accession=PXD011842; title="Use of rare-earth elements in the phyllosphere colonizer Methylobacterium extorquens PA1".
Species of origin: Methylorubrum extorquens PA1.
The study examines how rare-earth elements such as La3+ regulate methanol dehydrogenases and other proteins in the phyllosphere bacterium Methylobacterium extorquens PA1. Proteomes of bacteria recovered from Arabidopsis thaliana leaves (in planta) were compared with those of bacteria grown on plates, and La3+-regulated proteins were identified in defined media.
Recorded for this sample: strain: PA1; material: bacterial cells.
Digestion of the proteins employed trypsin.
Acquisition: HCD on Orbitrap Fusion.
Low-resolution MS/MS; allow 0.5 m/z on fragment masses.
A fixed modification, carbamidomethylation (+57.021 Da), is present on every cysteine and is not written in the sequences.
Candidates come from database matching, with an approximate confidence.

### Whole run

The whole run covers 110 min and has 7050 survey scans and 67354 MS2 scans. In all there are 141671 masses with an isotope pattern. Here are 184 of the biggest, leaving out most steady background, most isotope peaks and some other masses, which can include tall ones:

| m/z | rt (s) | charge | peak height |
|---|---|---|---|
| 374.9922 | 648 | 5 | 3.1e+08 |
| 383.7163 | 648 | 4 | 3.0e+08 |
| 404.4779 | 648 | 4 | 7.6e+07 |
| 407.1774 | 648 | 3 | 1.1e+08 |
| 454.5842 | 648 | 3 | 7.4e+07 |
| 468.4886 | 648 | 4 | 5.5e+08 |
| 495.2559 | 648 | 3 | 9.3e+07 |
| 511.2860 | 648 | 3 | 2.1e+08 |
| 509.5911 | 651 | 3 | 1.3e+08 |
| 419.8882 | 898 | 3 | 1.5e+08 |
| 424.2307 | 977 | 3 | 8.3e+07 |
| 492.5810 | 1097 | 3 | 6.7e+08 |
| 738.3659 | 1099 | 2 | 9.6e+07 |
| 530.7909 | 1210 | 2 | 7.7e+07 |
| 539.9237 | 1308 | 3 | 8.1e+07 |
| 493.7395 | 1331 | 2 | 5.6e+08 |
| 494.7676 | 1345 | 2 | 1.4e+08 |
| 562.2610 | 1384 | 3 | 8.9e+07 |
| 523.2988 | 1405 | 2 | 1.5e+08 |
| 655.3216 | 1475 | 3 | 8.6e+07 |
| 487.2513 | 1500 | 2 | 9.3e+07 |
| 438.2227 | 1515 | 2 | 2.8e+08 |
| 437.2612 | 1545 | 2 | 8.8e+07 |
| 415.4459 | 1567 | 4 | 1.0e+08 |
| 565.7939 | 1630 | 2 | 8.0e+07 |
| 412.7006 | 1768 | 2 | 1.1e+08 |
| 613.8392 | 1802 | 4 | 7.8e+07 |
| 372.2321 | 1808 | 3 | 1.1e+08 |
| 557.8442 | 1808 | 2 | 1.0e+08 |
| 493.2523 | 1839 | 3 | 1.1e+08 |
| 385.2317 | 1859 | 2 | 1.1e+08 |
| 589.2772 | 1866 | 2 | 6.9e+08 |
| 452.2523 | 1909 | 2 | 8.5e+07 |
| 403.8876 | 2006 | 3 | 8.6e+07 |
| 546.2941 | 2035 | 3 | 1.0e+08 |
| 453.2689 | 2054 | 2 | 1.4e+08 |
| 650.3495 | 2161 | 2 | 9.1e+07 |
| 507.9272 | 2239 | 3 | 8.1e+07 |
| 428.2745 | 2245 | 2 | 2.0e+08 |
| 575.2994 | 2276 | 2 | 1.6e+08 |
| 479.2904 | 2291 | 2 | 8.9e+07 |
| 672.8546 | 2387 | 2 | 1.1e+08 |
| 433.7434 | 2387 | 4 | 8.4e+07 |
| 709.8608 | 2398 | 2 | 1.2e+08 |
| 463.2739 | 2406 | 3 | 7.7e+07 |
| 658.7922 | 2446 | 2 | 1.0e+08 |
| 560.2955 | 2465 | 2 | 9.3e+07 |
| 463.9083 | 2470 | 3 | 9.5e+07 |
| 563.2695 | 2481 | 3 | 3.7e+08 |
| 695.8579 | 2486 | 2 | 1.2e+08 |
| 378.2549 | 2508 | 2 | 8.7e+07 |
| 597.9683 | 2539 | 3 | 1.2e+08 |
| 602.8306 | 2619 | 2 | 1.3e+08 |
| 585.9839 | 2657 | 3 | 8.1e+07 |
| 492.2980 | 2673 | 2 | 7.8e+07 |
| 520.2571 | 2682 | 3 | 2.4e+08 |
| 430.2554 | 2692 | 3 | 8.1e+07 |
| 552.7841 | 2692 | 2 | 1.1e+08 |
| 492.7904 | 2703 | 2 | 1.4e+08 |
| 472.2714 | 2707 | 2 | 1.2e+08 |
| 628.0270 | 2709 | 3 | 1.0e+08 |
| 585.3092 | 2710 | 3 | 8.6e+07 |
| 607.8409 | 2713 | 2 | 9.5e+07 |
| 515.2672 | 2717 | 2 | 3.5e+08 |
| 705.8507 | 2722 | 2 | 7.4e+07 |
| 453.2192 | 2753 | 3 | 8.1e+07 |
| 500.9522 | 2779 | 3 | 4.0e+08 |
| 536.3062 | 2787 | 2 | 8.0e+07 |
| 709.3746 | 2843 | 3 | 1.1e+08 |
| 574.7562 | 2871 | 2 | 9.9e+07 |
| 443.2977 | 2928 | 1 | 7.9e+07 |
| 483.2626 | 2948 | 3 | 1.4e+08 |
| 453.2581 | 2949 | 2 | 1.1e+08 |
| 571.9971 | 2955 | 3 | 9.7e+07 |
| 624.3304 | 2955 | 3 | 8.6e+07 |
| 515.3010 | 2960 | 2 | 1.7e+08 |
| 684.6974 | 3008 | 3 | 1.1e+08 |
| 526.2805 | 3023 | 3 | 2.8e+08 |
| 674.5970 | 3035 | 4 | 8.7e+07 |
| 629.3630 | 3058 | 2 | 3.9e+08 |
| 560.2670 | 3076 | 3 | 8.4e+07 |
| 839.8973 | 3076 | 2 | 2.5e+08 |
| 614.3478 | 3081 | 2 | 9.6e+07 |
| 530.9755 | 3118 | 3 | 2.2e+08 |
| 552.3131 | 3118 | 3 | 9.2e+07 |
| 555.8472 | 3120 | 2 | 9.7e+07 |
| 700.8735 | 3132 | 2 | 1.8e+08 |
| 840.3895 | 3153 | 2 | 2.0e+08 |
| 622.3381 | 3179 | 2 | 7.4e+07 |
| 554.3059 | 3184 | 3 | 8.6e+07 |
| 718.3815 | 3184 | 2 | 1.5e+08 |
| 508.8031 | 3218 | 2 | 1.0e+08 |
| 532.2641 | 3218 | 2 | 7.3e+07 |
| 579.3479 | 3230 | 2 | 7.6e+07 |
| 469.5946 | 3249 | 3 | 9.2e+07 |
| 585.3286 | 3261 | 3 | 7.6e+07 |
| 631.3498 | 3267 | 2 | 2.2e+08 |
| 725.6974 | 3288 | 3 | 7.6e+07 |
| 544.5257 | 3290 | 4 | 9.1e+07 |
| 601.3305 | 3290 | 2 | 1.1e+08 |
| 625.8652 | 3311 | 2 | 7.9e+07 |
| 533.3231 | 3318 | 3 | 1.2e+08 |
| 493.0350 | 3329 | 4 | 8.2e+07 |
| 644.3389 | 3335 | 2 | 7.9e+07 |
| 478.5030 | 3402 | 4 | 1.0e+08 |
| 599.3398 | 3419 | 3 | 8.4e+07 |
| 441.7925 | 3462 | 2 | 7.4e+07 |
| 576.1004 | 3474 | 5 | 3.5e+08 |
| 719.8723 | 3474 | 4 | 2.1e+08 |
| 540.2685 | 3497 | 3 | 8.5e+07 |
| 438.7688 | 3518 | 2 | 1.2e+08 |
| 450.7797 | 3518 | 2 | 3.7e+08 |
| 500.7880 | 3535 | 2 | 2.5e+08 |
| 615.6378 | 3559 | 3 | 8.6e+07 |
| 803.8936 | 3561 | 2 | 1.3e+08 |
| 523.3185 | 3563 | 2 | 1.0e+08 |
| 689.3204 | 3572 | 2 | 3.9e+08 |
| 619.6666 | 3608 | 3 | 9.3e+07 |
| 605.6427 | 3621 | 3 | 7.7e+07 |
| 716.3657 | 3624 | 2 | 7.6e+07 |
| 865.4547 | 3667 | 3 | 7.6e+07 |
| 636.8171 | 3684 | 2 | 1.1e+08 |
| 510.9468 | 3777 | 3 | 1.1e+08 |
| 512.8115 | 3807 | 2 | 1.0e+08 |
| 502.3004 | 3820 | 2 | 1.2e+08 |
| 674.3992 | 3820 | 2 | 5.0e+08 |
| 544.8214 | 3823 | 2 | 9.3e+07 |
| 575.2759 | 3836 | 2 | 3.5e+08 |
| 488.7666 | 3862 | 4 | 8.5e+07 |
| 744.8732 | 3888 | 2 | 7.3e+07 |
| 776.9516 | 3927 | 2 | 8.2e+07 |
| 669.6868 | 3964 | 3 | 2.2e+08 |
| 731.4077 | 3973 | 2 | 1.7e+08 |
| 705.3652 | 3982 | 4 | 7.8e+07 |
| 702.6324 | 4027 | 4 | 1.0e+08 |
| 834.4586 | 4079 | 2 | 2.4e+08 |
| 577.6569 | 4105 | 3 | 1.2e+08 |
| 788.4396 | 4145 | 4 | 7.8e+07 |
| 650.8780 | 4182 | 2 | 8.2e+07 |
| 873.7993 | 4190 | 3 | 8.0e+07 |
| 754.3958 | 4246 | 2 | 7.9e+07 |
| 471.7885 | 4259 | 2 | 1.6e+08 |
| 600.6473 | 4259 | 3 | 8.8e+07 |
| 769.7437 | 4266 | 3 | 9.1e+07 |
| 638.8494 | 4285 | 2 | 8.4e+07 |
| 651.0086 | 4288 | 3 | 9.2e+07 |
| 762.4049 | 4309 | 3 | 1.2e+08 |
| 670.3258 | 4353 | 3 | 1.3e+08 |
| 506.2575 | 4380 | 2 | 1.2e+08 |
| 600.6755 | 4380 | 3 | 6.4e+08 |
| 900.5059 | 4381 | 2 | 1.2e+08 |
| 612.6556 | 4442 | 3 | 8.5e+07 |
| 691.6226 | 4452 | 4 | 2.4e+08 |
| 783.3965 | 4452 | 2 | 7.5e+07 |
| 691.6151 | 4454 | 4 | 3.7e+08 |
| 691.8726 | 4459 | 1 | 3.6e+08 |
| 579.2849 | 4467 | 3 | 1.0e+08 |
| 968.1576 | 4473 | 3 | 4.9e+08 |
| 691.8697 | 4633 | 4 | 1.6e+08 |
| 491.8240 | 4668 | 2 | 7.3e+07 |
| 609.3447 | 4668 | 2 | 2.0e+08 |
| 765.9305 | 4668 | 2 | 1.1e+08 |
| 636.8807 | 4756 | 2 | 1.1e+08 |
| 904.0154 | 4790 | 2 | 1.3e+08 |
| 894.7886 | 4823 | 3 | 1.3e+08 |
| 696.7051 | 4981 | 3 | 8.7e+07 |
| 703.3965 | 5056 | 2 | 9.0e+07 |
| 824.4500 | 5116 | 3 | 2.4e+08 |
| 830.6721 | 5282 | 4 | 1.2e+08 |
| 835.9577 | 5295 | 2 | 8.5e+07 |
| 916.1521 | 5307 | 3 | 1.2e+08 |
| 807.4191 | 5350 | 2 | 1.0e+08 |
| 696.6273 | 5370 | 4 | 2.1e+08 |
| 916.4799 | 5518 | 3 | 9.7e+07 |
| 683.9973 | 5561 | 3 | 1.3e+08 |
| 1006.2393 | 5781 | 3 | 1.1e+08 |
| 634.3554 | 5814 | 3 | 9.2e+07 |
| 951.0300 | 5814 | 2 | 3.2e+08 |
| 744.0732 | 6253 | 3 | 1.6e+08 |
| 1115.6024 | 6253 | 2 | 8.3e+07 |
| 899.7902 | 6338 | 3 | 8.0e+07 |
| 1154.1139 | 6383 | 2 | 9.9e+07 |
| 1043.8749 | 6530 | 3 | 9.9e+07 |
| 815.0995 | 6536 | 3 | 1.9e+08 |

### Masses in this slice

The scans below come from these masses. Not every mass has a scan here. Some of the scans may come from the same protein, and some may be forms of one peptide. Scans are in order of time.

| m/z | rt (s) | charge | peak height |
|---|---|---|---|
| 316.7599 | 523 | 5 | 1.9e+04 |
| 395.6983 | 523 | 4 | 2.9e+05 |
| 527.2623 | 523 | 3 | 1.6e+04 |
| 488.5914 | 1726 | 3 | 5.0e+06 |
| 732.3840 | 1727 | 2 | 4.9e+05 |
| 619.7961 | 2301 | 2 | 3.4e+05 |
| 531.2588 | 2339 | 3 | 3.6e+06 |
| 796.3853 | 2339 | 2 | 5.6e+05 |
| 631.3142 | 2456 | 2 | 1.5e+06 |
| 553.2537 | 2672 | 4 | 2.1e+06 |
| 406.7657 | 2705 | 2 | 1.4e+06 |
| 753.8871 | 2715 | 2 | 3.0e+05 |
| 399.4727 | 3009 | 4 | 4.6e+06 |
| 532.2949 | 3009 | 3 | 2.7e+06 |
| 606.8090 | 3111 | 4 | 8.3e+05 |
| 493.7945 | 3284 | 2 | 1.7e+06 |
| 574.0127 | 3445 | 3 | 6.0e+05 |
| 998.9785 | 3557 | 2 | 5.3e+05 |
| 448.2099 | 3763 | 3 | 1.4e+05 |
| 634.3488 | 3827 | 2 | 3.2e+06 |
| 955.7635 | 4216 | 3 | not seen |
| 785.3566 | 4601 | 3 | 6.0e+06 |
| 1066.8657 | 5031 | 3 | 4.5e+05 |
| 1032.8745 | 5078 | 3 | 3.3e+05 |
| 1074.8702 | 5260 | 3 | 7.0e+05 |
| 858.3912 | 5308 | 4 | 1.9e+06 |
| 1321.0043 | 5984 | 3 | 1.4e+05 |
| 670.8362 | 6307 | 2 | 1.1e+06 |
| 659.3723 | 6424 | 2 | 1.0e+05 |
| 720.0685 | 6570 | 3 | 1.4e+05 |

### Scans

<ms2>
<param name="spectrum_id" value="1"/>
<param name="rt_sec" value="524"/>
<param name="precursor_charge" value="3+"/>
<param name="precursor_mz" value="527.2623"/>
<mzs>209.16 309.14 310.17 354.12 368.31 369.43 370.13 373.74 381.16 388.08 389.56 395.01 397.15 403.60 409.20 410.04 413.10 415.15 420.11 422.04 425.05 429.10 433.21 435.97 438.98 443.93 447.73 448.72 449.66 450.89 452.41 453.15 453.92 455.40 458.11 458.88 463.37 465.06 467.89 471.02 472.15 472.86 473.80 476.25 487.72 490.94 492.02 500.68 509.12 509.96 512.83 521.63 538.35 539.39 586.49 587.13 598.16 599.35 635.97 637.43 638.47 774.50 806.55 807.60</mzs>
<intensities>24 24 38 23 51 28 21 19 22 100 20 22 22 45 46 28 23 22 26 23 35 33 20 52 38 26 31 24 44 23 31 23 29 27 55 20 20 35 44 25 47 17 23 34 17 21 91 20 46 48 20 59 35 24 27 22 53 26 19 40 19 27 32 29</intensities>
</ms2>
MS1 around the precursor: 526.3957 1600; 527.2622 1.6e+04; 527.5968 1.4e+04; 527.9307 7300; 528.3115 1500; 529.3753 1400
Proposed peptide: TRQPDHAHVEYAR - confident, 99%
Protein: Phospho-2-dehydro-3-deoxyheptonate aldolase (KEC54_11455, A0AAX3WPV1, Methylorubrum extorquens)
Fragment assignments: {"b6(2+) or b3-H2O": 368.31, "y6(2+)": 388.08, "b7(2+)": 403.60, "y3": 409.20, "b8(2+)": 472.15, "y8(2+)": 492.02, "y4": 538.35, "b10(2+)": 586.49, "y5": 637.43, "y5 isotope": 638.47, "y6": 774.50, "b7": 806.55}

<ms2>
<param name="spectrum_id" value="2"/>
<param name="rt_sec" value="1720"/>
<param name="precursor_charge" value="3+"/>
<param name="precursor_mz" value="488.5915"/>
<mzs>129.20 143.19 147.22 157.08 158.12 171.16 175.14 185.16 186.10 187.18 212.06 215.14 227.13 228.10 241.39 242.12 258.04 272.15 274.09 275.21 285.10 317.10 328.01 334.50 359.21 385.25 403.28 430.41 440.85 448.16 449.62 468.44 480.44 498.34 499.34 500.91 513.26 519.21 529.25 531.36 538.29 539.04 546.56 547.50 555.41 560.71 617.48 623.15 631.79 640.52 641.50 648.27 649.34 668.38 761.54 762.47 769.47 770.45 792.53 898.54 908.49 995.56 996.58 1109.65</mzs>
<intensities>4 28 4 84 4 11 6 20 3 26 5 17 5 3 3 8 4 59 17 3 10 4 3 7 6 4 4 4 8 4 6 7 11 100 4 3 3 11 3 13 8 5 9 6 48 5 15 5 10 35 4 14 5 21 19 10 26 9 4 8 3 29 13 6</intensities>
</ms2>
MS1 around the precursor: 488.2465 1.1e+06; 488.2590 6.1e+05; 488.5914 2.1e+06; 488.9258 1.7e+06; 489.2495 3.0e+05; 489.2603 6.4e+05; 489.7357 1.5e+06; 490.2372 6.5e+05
Proposed peptide: AIGINPETHQEVR - confident, 99%
Protein: Phospho-2-dehydro-3-deoxyheptonate aldolase (KEC54_11455, A0AAX3WPV1, Methylorubrum extorquens)
Fragment assignments: {"y1-H2O or a2": 157.08, "y1": 175.14, "b2": 185.16, "b3": 242.12, "y2": 274.09, "y3": 403.28, "y7-H2O(2+)": 440.85, "y8(2+)": 498.34, "y4-H2O": 513.26, "y4": 531.36, "y9(2+)": 555.41, "y11(2+)": 640.52, "y5": 668.38, "y6": 769.47, "y6 isotope": 770.45, "y7": 898.54, "y8": 995.56, "y8 isotope": 996.58, "y9": 1109.65}

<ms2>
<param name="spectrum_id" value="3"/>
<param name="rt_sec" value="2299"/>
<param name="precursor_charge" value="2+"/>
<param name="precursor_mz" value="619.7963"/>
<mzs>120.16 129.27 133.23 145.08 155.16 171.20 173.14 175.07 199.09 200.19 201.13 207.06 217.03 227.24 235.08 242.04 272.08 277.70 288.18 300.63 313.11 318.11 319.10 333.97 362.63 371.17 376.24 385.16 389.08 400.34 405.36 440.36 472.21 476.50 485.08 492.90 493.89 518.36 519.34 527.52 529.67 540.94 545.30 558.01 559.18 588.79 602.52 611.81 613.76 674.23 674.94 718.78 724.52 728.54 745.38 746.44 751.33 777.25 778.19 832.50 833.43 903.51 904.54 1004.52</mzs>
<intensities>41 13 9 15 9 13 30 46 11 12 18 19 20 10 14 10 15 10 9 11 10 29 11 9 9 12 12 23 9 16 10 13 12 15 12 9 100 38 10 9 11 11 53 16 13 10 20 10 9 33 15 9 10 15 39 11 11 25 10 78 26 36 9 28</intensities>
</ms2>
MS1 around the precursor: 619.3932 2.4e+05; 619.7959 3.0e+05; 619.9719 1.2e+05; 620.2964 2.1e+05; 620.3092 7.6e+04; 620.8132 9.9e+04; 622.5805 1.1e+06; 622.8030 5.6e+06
Proposed peptide: FSTASAECPLR - confident, 99%
Protein: Uncharacterized protein (KEC54_16480, A0AAX3WAP3, Methylorubrum extorquens)
Fragment assignments: {"y1": 175.07, "a2": 207.06, "b2-H2O": 217.03, "b2": 235.08, "y2": 288.18, "b3-H2O": 318.11, "y3": 385.16, "b4-H2O": 389.08, "y9-H2O(2+) or b5": 493.89, "y4": 545.30, "y5": 674.23, "y6": 745.38, "y6 isotope": 746.44, "y7": 832.50, "y7 isotope": 833.43, "y8": 903.51, "y8 isotope": 904.54, "y9": 1004.52}

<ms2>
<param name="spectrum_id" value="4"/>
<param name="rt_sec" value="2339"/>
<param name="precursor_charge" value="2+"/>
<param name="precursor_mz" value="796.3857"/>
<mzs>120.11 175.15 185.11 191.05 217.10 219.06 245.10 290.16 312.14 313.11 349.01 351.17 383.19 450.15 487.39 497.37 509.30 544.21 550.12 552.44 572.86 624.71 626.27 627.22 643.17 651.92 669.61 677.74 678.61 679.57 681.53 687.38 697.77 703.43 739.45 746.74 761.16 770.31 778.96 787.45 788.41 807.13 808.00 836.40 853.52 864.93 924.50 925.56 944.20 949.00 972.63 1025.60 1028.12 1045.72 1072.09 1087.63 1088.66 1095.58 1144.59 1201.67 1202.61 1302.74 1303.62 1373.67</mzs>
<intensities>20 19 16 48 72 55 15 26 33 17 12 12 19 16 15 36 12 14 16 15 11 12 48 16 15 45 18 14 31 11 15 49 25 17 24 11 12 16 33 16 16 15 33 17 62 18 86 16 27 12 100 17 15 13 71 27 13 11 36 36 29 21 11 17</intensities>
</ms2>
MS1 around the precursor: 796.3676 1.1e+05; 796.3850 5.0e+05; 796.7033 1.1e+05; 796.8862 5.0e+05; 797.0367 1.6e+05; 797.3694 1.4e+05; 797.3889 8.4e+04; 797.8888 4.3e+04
Proposed peptide: AFATGGYANLENAHR - confident, 99%
Protein: Phospho-2-dehydro-3-deoxyheptonate aldolase (KEC54_11455, A0AAX3WPV1, Methylorubrum extorquens)
Fragment assignments: {"F immonium": 120.11, "y1": 175.15, "a2": 191.05, "b2": 219.06, "b3": 290.16, "y2": 312.14, "y3": 383.19, "b6-H2O": 487.39, "y4": 497.37, "y10(2+)": 572.86, "y5": 626.27, "y5 isotope": 627.22, "y12(2+)": 651.92, "y13(2+)": 687.38, "y6 or b8": 739.45, "y14(2+)": 761.16, "p-H2O(2+)": 787.45, "b9-NH3": 836.40, "y7": 853.52, "y8": 924.50, "y8 isotope": 925.56, "y9": 1087.63, "y9 isotope": 1088.66, "b11": 1095.58, "y10": 1144.59, "y11": 1201.67, "y11 isotope": 1202.61, "y12": 1302.74, "y12 isotope": 1303.62, "y13": 1373.67}

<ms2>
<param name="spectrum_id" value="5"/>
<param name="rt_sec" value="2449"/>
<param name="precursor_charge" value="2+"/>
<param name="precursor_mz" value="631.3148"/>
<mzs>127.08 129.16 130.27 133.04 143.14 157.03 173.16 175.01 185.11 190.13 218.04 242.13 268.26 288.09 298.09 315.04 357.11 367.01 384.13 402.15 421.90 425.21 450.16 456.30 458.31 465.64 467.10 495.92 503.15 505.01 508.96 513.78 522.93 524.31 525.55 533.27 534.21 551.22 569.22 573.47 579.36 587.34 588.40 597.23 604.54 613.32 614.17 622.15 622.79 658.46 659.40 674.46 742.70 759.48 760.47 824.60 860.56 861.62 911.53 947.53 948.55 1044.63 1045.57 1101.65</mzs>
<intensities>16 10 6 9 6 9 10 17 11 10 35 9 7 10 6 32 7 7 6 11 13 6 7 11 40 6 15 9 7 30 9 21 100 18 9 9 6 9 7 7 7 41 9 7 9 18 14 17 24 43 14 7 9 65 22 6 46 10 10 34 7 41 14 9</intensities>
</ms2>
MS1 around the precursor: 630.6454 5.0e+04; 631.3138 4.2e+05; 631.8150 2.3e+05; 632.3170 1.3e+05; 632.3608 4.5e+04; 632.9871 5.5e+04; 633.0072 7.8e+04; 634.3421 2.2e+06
Proposed peptide: CGPSTTAEGLIR - confident, 99%
Protein: Phospho-2-dehydro-3-deoxyheptonate aldolase (KEC54_11455, A0AAX3WPV1, Methylorubrum extorquens)
Fragment assignments: {"a1": 133.04, "y1-H2O": 157.03, "y1": 175.01, "a2": 190.13, "b2": 218.04, "y2": 288.09, "b3-NH3": 298.09, "b3": 315.04, "b4-H2O": 384.13, "b4": 402.15, "y8-H2O(2+)": 421.90, "y4": 458.31, "b5": 503.15, "y10(2+)": 522.93, "y11(2+)": 551.22, "y5": 587.34, "y5 isotope": 588.40, "p-H2O(2+)": 622.15, "y6": 658.46, "y6 isotope": 659.40, "y7": 759.48, "y7 isotope": 760.47, "y8": 860.56, "y8 isotope": 861.62, "y9": 947.53, "y9 isotope": 948.55, "y10": 1044.63, "y10 isotope": 1045.57, "y11": 1101.65}

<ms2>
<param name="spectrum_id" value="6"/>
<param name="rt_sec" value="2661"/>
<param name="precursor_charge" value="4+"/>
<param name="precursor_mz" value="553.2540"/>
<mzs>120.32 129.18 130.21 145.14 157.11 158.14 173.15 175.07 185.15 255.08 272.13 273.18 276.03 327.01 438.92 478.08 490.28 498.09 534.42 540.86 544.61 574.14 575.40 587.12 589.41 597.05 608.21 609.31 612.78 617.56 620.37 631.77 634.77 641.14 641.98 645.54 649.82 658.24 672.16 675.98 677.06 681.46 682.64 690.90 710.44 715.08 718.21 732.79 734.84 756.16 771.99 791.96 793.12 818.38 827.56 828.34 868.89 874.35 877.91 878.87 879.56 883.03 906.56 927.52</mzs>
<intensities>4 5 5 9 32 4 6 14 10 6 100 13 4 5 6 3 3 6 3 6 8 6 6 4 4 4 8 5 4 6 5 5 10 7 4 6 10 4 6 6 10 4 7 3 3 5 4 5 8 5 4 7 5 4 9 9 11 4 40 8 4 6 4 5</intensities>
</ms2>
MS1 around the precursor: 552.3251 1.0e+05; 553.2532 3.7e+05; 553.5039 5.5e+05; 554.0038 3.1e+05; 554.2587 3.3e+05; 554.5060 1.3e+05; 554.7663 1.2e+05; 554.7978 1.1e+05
Proposed peptide: ALTADDLQDRYHTYCDPR - confident, 99%
Protein: Phospho-2-dehydro-3-deoxyheptonate aldolase (KEC54_11455, A0AAX3WPV1, Methylorubrum extorquens)
Fragment assignments: {"a2 or y1-H2O": 157.11, "y1": 175.07, "b2": 185.15, "y2": 272.13, "b6": 587.12, "y9(2+)": 634.77, "b8": 828.34, "y14(2+)": 927.52}

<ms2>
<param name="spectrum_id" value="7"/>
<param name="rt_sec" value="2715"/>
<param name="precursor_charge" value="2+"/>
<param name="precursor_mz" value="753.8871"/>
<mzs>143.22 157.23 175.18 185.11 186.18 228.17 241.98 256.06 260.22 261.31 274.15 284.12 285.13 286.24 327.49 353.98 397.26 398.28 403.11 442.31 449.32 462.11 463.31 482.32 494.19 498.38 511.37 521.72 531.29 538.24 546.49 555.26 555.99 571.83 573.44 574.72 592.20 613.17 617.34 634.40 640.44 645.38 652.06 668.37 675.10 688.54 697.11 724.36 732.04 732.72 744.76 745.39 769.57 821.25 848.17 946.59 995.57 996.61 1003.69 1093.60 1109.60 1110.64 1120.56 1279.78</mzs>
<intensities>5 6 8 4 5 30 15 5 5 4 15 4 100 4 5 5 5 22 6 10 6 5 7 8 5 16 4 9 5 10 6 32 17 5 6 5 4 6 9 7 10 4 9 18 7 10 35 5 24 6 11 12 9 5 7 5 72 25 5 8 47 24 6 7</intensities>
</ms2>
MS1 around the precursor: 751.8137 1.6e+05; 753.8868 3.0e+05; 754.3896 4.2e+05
Relative to scan 2, this peptide measures about 43.01 Da heavier. Recurring here: that scan's y4, y5, y6, y8, y8(2+), y9, y9(2+) and y11(2+). Shifted by that mass: scan 2's b2 to 228.17, b3 to 285.13.
Proposed peptide: (carb)-AIGINPETHQEVR - probable, 85%; alternatively something else - unlikely, 15%
Protein: Phospho-2-dehydro-3-deoxyheptonate aldolase (KEC54_11455, A0AAX3WPV1, Methylorubrum extorquens)
Fragment assignments: {"y1-H2O": 157.23, "y1": 175.18, "b2": 228.17, "y2": 274.15, "b3": 285.13, "b4": 398.28, "b5-H2O": 494.19, "y8(2+)": 498.38, "y4": 531.29, "y9(2+)": 555.26, "b11(2+)": 617.34, "y11(2+)": 640.44, "y5": 668.37, "y12(2+)": 697.11, "p-H2O(2+)": 744.76, "y6": 769.57, "y8": 995.57, "y8 isotope": 996.61, "y9": 1109.60, "y9 isotope": 1110.64, "y11": 1279.78}

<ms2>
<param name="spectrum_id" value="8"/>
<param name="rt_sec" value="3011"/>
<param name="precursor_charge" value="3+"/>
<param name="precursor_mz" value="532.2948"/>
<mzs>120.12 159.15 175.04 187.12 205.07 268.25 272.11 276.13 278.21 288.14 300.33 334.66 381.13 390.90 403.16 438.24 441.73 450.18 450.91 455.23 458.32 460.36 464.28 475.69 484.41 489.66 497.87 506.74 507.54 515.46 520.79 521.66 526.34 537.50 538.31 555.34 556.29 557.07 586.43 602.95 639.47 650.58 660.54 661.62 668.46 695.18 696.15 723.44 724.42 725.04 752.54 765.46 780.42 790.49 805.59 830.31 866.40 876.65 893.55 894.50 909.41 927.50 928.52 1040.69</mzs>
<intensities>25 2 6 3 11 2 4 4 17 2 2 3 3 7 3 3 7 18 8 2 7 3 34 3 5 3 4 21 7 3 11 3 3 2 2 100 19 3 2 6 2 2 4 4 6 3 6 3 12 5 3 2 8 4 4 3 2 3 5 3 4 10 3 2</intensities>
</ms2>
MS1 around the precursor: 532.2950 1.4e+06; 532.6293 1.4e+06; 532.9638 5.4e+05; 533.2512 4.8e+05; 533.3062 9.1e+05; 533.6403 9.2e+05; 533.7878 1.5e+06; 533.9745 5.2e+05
Proposed peptide: FGADKVGDHLPGLIR - confident, 99%
Protein: Phospho-2-dehydro-3-deoxyheptonate aldolase (KEC54_11455, A0AAX3WPV1, Methylorubrum extorquens)
Fragment assignments: {"F immonium": 120.12, "y1": 175.04, "b2": 205.07, "b3": 276.13, "y5(2+)": 278.21, "y2": 288.14, "y4": 458.32, "b9(2+)": 464.28, "b10(2+)": 520.79, "y5": 555.34, "y5 isotope": 556.29, "y11(2+)": 602.95, "y12(2+)": 660.54, "y6": 668.46, "y14(2+)": 724.42, "b8": 790.49, "y7": 805.59, "b9-H2O": 909.41, "b9": 927.50, "b9 isotope": 928.52}

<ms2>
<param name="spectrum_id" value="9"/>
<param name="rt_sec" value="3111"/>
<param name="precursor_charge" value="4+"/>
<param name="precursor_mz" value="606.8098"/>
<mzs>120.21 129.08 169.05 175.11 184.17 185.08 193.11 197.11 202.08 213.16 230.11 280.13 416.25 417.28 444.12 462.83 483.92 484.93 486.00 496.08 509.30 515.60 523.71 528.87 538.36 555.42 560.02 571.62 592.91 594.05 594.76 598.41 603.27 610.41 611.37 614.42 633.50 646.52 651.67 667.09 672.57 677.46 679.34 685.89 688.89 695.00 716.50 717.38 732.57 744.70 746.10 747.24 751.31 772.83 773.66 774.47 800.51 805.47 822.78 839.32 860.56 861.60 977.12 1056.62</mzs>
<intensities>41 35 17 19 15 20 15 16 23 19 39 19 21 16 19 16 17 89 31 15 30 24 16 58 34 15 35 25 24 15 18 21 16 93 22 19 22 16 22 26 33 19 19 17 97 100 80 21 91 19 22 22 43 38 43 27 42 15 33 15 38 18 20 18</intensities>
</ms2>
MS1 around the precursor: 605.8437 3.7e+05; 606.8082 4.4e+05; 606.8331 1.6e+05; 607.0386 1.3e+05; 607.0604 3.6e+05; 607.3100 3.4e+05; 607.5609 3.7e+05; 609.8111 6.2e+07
Proposed peptide: NDIEGDHVIVLTTGQASDDRLR - confident, 99%
Protein: RibD family protein (KEC54_23910, A0AAX3WFR0, Methylorubrum extorquens)
Fragment assignments: {"y1": 175.11, "a2": 202.08, "b2": 230.11, "y4(2+)": 280.13, "y3 or a4": 444.12, "y9(2+)": 509.30, "y10(2+)": 560.02, "b11(2+)": 603.27, "y11(2+)": 610.41, "y12(2+)": 667.09, "y19(3+)": 695.00, "y13(2+)": 716.50, "y20(3+) or b14(2+)": 732.57, "y14(2+)": 772.83, "y15(2+)": 822.78, "y18(2+)": 977.12}

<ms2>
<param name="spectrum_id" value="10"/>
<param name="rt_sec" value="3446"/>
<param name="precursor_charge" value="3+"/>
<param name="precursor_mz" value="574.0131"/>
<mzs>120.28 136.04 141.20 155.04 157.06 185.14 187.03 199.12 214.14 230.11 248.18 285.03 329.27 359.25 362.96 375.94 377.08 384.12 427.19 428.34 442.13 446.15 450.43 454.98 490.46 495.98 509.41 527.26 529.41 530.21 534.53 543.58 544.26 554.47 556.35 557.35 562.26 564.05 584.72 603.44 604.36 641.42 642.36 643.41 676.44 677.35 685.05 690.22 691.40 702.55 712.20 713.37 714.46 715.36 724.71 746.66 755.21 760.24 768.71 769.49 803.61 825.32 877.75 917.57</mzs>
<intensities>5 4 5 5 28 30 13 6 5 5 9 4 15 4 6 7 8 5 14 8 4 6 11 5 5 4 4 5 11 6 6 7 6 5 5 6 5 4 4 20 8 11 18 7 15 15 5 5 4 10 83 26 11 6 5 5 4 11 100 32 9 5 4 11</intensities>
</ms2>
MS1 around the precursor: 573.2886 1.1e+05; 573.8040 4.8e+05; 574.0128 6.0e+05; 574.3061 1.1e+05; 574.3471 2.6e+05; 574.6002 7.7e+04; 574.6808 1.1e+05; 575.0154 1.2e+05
Proposed peptide: ALIAARPNTVALSLGPR - confident, 99%
Protein: Ribosomal RNA small subunit methyltransferase E (KEC54_04495, A0AAX3WJ21, Methylorubrum extorquens)
Fragment assignments: {"a2 or y1-H2O": 157.06, "b2": 185.14, "y3": 329.27, "b9(2+)": 454.98, "y5": 529.41, "y6": 642.36, "y6 isotope": 643.41, "y13(2+) or b7-NH3": 676.44, "y14(2+)": 712.20, "y15(2+)": 768.71}

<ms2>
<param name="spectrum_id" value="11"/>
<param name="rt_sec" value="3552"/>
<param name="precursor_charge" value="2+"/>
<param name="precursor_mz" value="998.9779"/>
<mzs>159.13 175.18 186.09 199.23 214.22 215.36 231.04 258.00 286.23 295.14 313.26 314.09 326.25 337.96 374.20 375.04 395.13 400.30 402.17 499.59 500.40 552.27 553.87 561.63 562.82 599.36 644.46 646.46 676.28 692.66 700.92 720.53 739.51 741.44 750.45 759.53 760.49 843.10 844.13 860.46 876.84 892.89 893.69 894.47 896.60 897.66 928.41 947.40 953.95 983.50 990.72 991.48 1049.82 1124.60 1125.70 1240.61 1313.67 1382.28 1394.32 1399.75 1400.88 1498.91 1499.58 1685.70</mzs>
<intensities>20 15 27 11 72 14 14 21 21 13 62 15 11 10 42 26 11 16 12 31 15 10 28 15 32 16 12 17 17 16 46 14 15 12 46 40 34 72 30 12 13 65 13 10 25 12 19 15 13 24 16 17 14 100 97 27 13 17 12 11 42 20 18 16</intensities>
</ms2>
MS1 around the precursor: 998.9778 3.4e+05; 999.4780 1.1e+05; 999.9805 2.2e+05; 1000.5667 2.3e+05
Proposed peptide: NVVWVCDPMHGNTIAAGR - confident, 99%
Protein: Phospho-2-dehydro-3-deoxyheptonate aldolase (KEC54_11455, A0AAX3WPV1, Methylorubrum extorquens)
Fragment assignments: {"W immonium": 159.13, "y1": 175.18, "a2": 186.09, "b2": 214.22, "y3-NH3": 286.23, "b3": 313.26, "y4": 374.20, "y11-H2O(2+)": 553.87, "y11(2+)": 562.82, "b6-NH3": 741.44, "y8": 759.53, "y15(2+)": 843.10, "y16(2+)": 892.89, "y9": 896.60, "y9 isotope": 897.66, "y11": 1124.60, "y13": 1399.75, "y14": 1498.91}

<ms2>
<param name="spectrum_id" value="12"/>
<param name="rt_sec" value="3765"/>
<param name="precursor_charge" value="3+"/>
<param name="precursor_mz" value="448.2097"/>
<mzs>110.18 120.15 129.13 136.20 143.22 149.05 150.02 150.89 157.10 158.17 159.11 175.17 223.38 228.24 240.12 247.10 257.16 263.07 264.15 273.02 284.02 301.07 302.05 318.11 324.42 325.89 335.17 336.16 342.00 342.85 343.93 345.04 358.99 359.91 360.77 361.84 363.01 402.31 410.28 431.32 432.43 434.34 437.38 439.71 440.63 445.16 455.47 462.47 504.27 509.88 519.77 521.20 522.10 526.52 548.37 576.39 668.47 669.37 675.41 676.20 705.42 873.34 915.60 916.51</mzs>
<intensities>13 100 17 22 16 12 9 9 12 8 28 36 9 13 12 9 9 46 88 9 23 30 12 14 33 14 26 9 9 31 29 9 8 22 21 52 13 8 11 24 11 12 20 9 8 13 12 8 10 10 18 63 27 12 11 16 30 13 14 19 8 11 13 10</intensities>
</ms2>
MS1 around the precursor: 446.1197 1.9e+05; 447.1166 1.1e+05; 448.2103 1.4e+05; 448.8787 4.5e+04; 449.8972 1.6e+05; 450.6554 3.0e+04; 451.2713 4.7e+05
Proposed peptide: GAYHFVFWCR - confident, 99%
Protein: Glycoside hydrolase (BK022_09580, A0A1S1PA45, Methylorubrum extorquens)
Fragment assignments: {"H immonium": 110.18, "F immonium": 120.15, "b2": 129.13, "Y immonium": 136.20, "W immonium": 159.11, "y1": 175.17, "a3": 264.15, "y2": 335.17, "y3": 521.20, "y3 isotope": 522.10, "y7(2+)": 526.52, "b5": 576.39, "y4": 668.47, "y4 isotope": 669.37, "b6": 675.41}

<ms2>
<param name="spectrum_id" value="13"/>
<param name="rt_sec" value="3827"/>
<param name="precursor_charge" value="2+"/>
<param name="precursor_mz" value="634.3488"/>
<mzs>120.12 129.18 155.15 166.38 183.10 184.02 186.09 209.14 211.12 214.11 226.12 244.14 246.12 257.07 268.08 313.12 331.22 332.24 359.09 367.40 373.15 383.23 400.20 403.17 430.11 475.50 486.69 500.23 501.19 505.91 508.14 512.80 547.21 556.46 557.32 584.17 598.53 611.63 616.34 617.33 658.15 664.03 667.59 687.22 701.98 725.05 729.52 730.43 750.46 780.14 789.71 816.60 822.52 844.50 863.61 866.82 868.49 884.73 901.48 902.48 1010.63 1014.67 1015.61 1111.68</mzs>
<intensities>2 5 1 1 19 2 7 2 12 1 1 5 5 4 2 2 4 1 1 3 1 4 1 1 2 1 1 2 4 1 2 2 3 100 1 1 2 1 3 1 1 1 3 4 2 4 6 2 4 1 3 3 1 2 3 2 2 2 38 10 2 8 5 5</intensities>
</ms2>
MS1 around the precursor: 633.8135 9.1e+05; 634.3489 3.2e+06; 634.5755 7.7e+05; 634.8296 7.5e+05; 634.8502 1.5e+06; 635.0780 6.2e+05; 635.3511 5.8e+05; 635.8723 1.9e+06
Proposed peptide: GVPLGDLDGISPK - confident, 99%
Protein: Alpha/beta hydrolase fold domain-containing protein (KEC54_18940, A0AAX3WDI0, Methylorubrum extorquens)
Fragment assignments: {"y2": 244.14, "y3-H2O": 313.12, "y3": 331.22, "b4": 367.40, "y5": 501.19, "y11(2+)": 556.46, "y6": 616.34, "y6 isotope": 617.33, "y7": 729.52, "y7 isotope": 730.43, "y8": 844.50, "y9": 901.48, "y9 isotope": 902.48, "y10": 1014.67, "y10 isotope": 1015.61, "y11": 1111.68}

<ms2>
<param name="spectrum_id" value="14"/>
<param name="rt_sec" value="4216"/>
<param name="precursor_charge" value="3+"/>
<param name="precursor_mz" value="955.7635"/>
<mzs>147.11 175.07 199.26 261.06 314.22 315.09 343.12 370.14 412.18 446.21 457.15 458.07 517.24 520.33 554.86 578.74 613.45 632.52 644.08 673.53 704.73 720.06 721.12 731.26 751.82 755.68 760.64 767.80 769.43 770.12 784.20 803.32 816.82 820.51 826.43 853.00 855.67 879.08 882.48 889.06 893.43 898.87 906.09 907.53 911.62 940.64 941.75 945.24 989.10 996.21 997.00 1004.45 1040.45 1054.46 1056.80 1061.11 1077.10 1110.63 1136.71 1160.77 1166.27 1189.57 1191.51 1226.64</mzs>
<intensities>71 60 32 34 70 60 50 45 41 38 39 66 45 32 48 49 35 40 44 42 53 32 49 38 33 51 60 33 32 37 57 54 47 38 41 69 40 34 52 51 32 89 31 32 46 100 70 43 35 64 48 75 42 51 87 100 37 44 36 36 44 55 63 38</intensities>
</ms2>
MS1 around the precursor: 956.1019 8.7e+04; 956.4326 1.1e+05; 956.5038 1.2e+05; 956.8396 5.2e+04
Proposed peptide: VGAGEAFLLQGGDCAESFDEHSADNIR - probable, 90%
Protein: Phospho-2-dehydro-3-deoxyheptonate aldolase (KEC54_11455, A0AAX3WPV1, Methylorubrum extorquens)
Fragment assignments: {"b7": 632.52, "y17(2+)": 940.64, "y9": 1056.80, "y19(2+)": 1061.11, "y21(2+)": 1191.51, "y22(2+)": 1226.64}

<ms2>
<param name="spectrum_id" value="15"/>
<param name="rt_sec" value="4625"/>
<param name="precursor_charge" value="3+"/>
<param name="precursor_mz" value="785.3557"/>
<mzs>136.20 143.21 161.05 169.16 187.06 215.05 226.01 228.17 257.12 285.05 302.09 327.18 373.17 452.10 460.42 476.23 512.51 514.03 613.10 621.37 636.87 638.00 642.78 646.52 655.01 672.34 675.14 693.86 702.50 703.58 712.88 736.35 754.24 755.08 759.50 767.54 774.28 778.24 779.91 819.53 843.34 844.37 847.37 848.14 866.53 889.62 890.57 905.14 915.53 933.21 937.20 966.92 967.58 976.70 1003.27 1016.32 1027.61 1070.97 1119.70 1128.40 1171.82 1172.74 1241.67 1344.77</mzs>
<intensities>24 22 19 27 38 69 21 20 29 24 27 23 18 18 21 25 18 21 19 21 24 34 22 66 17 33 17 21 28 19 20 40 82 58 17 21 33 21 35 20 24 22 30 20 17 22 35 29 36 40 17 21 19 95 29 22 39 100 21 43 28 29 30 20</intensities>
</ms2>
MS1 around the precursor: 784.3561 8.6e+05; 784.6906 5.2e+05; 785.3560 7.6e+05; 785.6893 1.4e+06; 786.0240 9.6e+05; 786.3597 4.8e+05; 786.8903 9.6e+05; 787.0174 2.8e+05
Proposed peptide: VDSTSGDWYATSGHMLWIGDR - confident, 99%
Protein: Phospho-2-dehydro-3-deoxyheptonate aldolase (KEC54_11455, A0AAX3WPV1, Methylorubrum extorquens)
Fragment assignments: {"Y immonium": 136.20, "a2": 187.06, "b2": 215.05, "b3": 302.09, "y4": 460.42, "y11(2+)": 636.87, "y5": 646.52, "y12(2+)": 672.34, "y13(2+)": 754.24, "y6": 759.50, "y14(2+)": 847.37, "y7": 890.57, "y16(2+)": 933.21, "y17-H2O(2+)": 967.58, "y17(2+)": 976.70, "y8": 1027.61, "y19(2+)": 1070.97, "y20(2+)": 1128.40, "y10": 1171.82}

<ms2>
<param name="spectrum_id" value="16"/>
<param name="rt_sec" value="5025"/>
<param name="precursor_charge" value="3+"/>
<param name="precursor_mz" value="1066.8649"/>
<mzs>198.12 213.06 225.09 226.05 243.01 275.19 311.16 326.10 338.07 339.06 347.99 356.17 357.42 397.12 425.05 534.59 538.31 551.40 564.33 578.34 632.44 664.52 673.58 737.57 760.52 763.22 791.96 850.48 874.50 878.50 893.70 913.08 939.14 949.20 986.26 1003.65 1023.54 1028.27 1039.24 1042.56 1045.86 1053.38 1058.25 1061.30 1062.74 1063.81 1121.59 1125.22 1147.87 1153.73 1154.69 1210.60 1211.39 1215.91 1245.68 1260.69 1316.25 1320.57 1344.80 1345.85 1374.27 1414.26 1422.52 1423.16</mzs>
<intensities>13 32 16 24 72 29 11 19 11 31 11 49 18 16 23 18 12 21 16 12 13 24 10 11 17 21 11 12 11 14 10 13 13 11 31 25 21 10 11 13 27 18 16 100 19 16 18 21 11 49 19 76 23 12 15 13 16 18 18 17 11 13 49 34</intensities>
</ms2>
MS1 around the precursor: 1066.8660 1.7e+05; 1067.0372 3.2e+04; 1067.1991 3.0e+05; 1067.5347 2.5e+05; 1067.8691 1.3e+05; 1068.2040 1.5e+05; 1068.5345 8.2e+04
Proposed peptide: QNLPDLVLGNEEGNDFVVENKDIELEAGK - probable, 90%
Protein: Copper-binding protein (KEC54_10450, A0AAX3WNX9, Methylorubrum extorquens)
Fragment assignments: {"b2-H2O": 225.09, "b2-NH3": 226.05, "b2": 243.01, "y3": 275.19, "b3-H2O": 338.07, "b3-NH3": 339.06, "b3": 356.17, "y8": 874.50, "b16(2+)": 878.50, "y17(2+)": 939.14, "y27(3+)": 986.26, "y18(2+)": 1003.65, "y20(2+)": 1125.22, "y21(2+)": 1153.73, "y11": 1245.68, "y24(2+)": 1316.25, "y12": 1344.80, "y12 isotope": 1345.85, "y26(2+)": 1422.52}

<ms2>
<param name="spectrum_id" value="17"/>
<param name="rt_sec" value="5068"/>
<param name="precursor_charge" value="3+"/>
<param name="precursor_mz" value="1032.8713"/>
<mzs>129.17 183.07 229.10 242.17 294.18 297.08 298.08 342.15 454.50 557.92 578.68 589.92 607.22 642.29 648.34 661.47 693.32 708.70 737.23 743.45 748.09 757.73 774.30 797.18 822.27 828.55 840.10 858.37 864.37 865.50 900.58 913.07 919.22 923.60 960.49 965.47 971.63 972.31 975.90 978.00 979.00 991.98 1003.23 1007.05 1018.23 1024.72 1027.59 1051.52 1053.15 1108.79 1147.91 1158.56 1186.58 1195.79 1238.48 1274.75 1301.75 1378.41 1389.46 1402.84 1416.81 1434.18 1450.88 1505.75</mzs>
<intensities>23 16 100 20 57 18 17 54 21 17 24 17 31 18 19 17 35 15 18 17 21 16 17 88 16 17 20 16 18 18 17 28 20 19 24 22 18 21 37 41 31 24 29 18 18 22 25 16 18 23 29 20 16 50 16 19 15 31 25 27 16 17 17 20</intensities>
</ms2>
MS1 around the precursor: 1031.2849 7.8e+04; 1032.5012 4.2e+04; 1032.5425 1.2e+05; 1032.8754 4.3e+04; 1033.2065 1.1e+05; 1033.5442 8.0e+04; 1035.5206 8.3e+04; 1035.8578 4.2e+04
Proposed peptide: not identified

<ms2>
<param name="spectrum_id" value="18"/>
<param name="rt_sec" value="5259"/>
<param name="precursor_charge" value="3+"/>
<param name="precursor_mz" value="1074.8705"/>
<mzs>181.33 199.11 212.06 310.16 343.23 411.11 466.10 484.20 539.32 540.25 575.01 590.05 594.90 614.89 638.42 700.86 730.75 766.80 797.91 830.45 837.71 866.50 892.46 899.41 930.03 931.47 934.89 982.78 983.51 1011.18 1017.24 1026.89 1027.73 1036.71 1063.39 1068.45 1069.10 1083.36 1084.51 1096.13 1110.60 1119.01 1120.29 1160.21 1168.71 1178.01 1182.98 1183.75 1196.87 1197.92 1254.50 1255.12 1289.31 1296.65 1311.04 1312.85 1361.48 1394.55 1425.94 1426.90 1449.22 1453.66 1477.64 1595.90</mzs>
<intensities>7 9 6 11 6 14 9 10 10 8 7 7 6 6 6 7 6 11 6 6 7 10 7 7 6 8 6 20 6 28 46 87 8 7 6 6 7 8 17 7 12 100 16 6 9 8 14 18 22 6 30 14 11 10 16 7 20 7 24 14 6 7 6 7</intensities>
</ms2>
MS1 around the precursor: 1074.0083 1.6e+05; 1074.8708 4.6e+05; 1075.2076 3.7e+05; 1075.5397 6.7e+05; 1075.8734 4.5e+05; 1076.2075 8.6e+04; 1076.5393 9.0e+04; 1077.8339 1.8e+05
Proposed peptide: SSPTETLDGVALPSYRGDIINGLTFNEEAR - probable, 90%
Protein: Phospho-2-dehydro-3-deoxyheptonate aldolase (KEC54_11455, A0AAX3WPV1, Methylorubrum extorquens)
Fragment assignments: {"b5-H2O": 484.20, "y7 or b17(2+)": 866.50, "y28(3+)": 1017.24, "y18(2+)": 1026.89, "y9": 1036.71, "p-H2O(3+)": 1069.10, "y19(2+)": 1083.36, "y20(2+)": 1119.01, "y22(2+)": 1196.87, "y23(2+)": 1254.50, "y24(2+)": 1311.04, "y25(2+)": 1361.48, "y26(2+)": 1425.94}

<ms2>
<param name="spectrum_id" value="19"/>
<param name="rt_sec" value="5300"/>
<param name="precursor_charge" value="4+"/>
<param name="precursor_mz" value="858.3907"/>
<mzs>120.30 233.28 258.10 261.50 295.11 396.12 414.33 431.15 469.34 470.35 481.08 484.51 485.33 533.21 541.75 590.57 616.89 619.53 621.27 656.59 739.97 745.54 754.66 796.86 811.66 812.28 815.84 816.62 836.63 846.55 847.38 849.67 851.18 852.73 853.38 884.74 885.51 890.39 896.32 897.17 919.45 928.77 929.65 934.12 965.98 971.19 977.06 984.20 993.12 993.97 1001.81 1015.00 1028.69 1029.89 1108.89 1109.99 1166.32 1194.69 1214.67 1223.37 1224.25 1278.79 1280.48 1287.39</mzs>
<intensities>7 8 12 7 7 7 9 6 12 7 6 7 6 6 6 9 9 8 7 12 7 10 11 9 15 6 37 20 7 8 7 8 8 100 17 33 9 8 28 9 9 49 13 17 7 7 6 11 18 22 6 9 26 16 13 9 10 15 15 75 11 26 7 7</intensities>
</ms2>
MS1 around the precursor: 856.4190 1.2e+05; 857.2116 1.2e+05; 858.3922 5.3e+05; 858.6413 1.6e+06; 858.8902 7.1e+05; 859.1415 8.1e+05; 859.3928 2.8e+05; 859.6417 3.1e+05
Proposed peptide: VGAGEAFLLQGGDCAESFDEHSADNIRDFFR - confident, 99%
Protein: Phospho-2-dehydro-3-deoxyheptonate aldolase (KEC54_11455, A0AAX3WPV1, Methylorubrum extorquens)
Fragment assignments: {"F immonium": 120.30, "b5-H2O": 396.12, "b5": 414.33, "y3": 469.34, "y7(2+)": 484.51, "y8(2+)": 541.75, "y15(3+)": 619.53, "b8": 745.54, "y20(3+)": 796.86, "y13(2+)": 811.66, "y21(3+)": 815.84, "y6": 853.38, "y14(2+)": 884.74, "y23(3+) or b18-H2O(2+)": 896.32, "y15-H2O(2+)": 919.45, "y15(2+)": 928.77, "y24(3+)": 934.12, "y16(2+)": 993.12, "y17(2+)": 1028.69, "y18(2+)": 1108.89, "y19(2+) or b23-H2O(2+)": 1166.32, "y20(2+)": 1194.69, "y21(2+)": 1223.37, "b25-H2O(2+)": 1280.48, "y22(2+)": 1287.39}

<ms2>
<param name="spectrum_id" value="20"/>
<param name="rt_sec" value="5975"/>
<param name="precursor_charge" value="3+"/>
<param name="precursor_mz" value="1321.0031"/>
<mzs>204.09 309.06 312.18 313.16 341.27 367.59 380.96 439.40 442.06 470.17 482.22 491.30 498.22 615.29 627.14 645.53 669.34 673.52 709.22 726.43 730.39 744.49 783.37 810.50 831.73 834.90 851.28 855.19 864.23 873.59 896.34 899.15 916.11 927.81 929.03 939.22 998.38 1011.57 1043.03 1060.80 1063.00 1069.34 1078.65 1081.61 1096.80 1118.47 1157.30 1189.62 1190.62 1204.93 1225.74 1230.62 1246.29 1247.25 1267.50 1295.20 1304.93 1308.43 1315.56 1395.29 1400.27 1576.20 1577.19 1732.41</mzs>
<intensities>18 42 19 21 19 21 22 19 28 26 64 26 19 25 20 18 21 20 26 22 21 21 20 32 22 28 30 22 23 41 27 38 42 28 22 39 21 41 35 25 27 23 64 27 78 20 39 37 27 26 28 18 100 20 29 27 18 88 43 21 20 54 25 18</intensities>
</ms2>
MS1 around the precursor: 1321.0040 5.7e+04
Proposed peptide: not identified

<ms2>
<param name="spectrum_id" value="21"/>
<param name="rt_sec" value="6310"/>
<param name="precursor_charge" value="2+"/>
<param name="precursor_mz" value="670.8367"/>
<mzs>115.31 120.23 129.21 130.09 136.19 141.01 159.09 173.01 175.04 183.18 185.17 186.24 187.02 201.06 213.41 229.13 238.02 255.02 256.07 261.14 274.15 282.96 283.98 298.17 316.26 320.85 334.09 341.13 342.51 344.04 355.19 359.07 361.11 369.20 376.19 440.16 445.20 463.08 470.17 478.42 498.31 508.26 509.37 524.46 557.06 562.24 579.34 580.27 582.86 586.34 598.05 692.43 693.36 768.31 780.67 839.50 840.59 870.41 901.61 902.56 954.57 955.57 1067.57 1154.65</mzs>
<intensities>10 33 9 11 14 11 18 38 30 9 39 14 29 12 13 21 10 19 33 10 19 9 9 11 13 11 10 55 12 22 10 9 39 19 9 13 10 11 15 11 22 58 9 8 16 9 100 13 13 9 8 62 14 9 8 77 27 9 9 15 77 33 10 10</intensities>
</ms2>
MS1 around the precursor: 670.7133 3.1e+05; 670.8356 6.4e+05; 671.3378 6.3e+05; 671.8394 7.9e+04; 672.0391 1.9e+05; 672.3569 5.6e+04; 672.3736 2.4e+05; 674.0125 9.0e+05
Proposed peptide: ADSLDFLAFWR - confident, 99%
Protein: Alpha/beta hydrolase fold domain-containing protein (KEC54_18940, A0AAX3WDI0, Methylorubrum extorquens)
Fragment assignments: {"F immonium": 120.23, "y1": 175.04, "b2": 187.02, "b3-H2O": 256.07, "b3": 274.15, "y2": 361.11, "b4-H2O": 369.20, "y3": 508.26, "y3 isotope": 509.37, "y4": 579.34, "y4 isotope": 580.27, "y5": 692.43, "y5 isotope": 693.36, "y6": 839.50, "y6 isotope": 840.59, "y7": 954.57, "y7 isotope": 955.57, "y8": 1067.57, "y9": 1154.65}

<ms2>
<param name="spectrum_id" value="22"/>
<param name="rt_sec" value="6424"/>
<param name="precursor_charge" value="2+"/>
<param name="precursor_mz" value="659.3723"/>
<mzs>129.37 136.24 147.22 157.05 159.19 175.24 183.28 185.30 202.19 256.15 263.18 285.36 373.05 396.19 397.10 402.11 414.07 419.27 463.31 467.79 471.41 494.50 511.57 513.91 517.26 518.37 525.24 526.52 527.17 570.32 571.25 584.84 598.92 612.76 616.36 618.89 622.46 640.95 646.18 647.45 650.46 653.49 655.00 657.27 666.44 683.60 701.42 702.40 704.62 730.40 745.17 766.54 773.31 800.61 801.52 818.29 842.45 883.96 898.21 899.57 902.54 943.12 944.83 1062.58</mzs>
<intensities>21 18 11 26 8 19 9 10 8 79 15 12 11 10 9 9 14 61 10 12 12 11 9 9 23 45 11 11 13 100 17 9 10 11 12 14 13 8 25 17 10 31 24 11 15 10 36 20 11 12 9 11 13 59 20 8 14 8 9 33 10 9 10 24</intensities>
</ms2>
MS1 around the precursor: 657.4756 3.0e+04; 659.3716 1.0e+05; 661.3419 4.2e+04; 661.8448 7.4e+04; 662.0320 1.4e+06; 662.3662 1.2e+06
Proposed peptide: (carb)-LVYVVMPGGIAR - probable, 90%
Protein: Alpha/beta hydrolase fold domain-containing protein (KEC54_18940, A0AAX3WDI0, Methylorubrum extorquens)
Fragment assignments: {"Y immonium": 136.24, "b1": 157.05, "y1": 175.24, "b2": 256.15, "b3": 419.27, "b4": 518.37, "y6": 570.32, "y6 isotope": 571.25, "p-H2O(2+)": 650.46, "y7": 701.42, "y7 isotope": 702.40, "b6-H2O": 730.40, "y8": 800.61, "y8 isotope": 801.52, "y9": 899.57, "b8": 902.54, "y10": 1062.58}

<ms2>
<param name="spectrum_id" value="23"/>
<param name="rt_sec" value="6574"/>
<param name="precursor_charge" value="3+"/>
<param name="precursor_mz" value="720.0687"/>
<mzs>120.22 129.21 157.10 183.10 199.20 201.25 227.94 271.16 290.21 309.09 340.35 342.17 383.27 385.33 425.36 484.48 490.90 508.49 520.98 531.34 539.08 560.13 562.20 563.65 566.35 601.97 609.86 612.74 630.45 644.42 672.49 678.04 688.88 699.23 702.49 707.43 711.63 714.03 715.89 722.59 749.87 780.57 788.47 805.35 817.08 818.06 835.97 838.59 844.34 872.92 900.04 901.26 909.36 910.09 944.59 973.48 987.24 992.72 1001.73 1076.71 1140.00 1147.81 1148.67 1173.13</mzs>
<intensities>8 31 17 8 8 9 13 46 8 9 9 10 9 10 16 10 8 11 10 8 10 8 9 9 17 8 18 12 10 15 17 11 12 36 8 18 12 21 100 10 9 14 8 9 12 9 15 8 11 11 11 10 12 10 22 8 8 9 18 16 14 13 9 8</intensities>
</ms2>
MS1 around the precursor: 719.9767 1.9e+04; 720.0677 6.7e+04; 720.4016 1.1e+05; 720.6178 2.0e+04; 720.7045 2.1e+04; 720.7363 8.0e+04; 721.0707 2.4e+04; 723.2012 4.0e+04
Proposed peptide: (carb)-LNAEQALEVAFLTAELVKR - probable, 90%
Protein: Phospho-2-dehydro-3-deoxyheptonate aldolase (KEC54_11455, A0AAX3WPV1, Methylorubrum extorquens)
Fragment assignments: {"F immonium": 120.22, "a1": 129.21, "b1": 157.10, "b2": 271.16, "b3": 342.17, "y3-NH3": 385.33, "y14(3+)": 520.98, "y9(2+)": 539.08, "y15(3+)": 563.65, "y5": 644.42, "b13(2+)": 722.59, "y14(2+)": 780.57, "y16-H2O(2+)": 900.04, "y16(2+)": 909.36, "y17(2+)": 944.59, "b18(2+) or y18-H2O(2+)": 992.72, "y18(2+)": 1001.73, "y9": 1076.71, "y10": 1147.81, "y10 isotope": 1148.67}

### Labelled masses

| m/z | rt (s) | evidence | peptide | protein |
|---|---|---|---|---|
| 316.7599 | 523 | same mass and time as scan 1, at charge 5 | TRQPDHAHVEYAR | Phospho-2-dehydro-3-deoxyheptonate aldolase (A0AAX3WPV1) |
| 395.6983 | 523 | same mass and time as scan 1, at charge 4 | TRQPDHAHVEYAR | Phospho-2-dehydro-3-deoxyheptonate aldolase (A0AAX3WPV1) |
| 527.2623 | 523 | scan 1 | TRQPDHAHVEYAR | Phospho-2-dehydro-3-deoxyheptonate aldolase (A0AAX3WPV1) |
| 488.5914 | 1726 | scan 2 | AIGINPETHQEVR | Phospho-2-dehydro-3-deoxyheptonate aldolase (A0AAX3WPV1) |
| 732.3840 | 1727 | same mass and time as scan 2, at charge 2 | AIGINPETHQEVR | Phospho-2-dehydro-3-deoxyheptonate aldolase (A0AAX3WPV1) |
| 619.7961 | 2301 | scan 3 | FSTASAECPLR | Uncharacterized protein (A0AAX3WAP3) |
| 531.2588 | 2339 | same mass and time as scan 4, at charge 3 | AFATGGYANLENAHR | Phospho-2-dehydro-3-deoxyheptonate aldolase (A0AAX3WPV1) |
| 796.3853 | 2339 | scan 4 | AFATGGYANLENAHR | Phospho-2-dehydro-3-deoxyheptonate aldolase (A0AAX3WPV1) |
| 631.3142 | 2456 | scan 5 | CGPSTTAEGLIR | Phospho-2-dehydro-3-deoxyheptonate aldolase (A0AAX3WPV1) |
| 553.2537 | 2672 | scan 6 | ALTADDLQDRYHTYCDPR | Phospho-2-dehydro-3-deoxyheptonate aldolase (A0AAX3WPV1) |
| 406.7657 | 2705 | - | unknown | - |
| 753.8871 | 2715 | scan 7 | (carb)-AIGINPETHQEVR | Phospho-2-dehydro-3-deoxyheptonate aldolase (A0AAX3WPV1) |
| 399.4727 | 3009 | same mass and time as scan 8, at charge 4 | FGADKVGDHLPGLIR | Phospho-2-dehydro-3-deoxyheptonate aldolase (A0AAX3WPV1) |
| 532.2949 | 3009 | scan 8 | FGADKVGDHLPGLIR | Phospho-2-dehydro-3-deoxyheptonate aldolase (A0AAX3WPV1) |
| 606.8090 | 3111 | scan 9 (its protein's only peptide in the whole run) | NDIEGDHVIVLTTGQASDDRLR | RibD family protein (A0AAX3WFR0) (rests on one peptide) |
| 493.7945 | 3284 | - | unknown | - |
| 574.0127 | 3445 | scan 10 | ALIAARPNTVALSLGPR | Ribosomal RNA small subunit methyltransferase E (A0AAX3WJ21) |
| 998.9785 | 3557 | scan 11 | NVVWVCDPMHGNTIAAGR | Phospho-2-dehydro-3-deoxyheptonate aldolase (A0AAX3WPV1) |
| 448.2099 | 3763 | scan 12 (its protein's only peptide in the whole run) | GAYHFVFWCR | Glycoside hydrolase (A0A1S1PA45) (rests on one peptide) |
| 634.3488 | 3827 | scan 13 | GVPLGDLDGISPK | Alpha/beta hydrolase fold domain-containing protein (A0AAX3WDI0) |
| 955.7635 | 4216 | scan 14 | VGAGEAFLLQGGDCAESFDEHSADNIR | Phospho-2-dehydro-3-deoxyheptonate aldolase (A0AAX3WPV1) |
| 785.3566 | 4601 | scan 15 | VDSTSGDWYATSGHMLWIGDR | Phospho-2-dehydro-3-deoxyheptonate aldolase (A0AAX3WPV1) |
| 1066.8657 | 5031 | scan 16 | QNLPDLVLGNEEGNDFVVENKDIELEAGK | Copper-binding protein (A0AAX3WNX9) |
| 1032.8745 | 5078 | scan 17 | unknown | - |
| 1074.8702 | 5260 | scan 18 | SSPTETLDGVALPSYRGDIINGLTFNEEAR | Phospho-2-dehydro-3-deoxyheptonate aldolase (A0AAX3WPV1) |
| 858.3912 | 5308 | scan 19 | VGAGEAFLLQGGDCAESFDEHSADNIRDFFR | Phospho-2-dehydro-3-deoxyheptonate aldolase (A0AAX3WPV1) |
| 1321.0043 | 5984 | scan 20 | unknown | - |
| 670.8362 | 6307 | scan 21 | ADSLDFLAFWR | Alpha/beta hydrolase fold domain-containing protein (A0AAX3WDI0) |
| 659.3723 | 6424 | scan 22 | (carb)-LVYVVMPGGIAR | Alpha/beta hydrolase fold domain-containing protein (A0AAX3WDI0) |
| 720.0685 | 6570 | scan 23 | (carb)-LNAEQALEVAFLTAELVKR | Phospho-2-dehydro-3-deoxyheptonate aldolase (A0AAX3WPV1) |

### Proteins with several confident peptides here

- Scans 1, 2, 4, 5, 6, 7, 8, 11, 14, 15, 18, 19 and 23: 12 peptides of Phospho-2-dehydro-3-deoxyheptonate aldolase (KEC54_11455, A0AAX3WPV1, Methylorubrum extorquens). These scans cover residues 56-86, 118-147, 170-184, 215-227, 249-282, 292-303, 323-337, 345-362 and 410-446 of its 460 residues.
- Scans 13, 21 and 22: 3 peptides of Alpha/beta hydrolase fold domain-containing protein (KEC54_18940, A0AAX3WDI0, Methylorubrum extorquens). These scans cover residues 180-191, 197-209 and 315-325 of its 380 residues.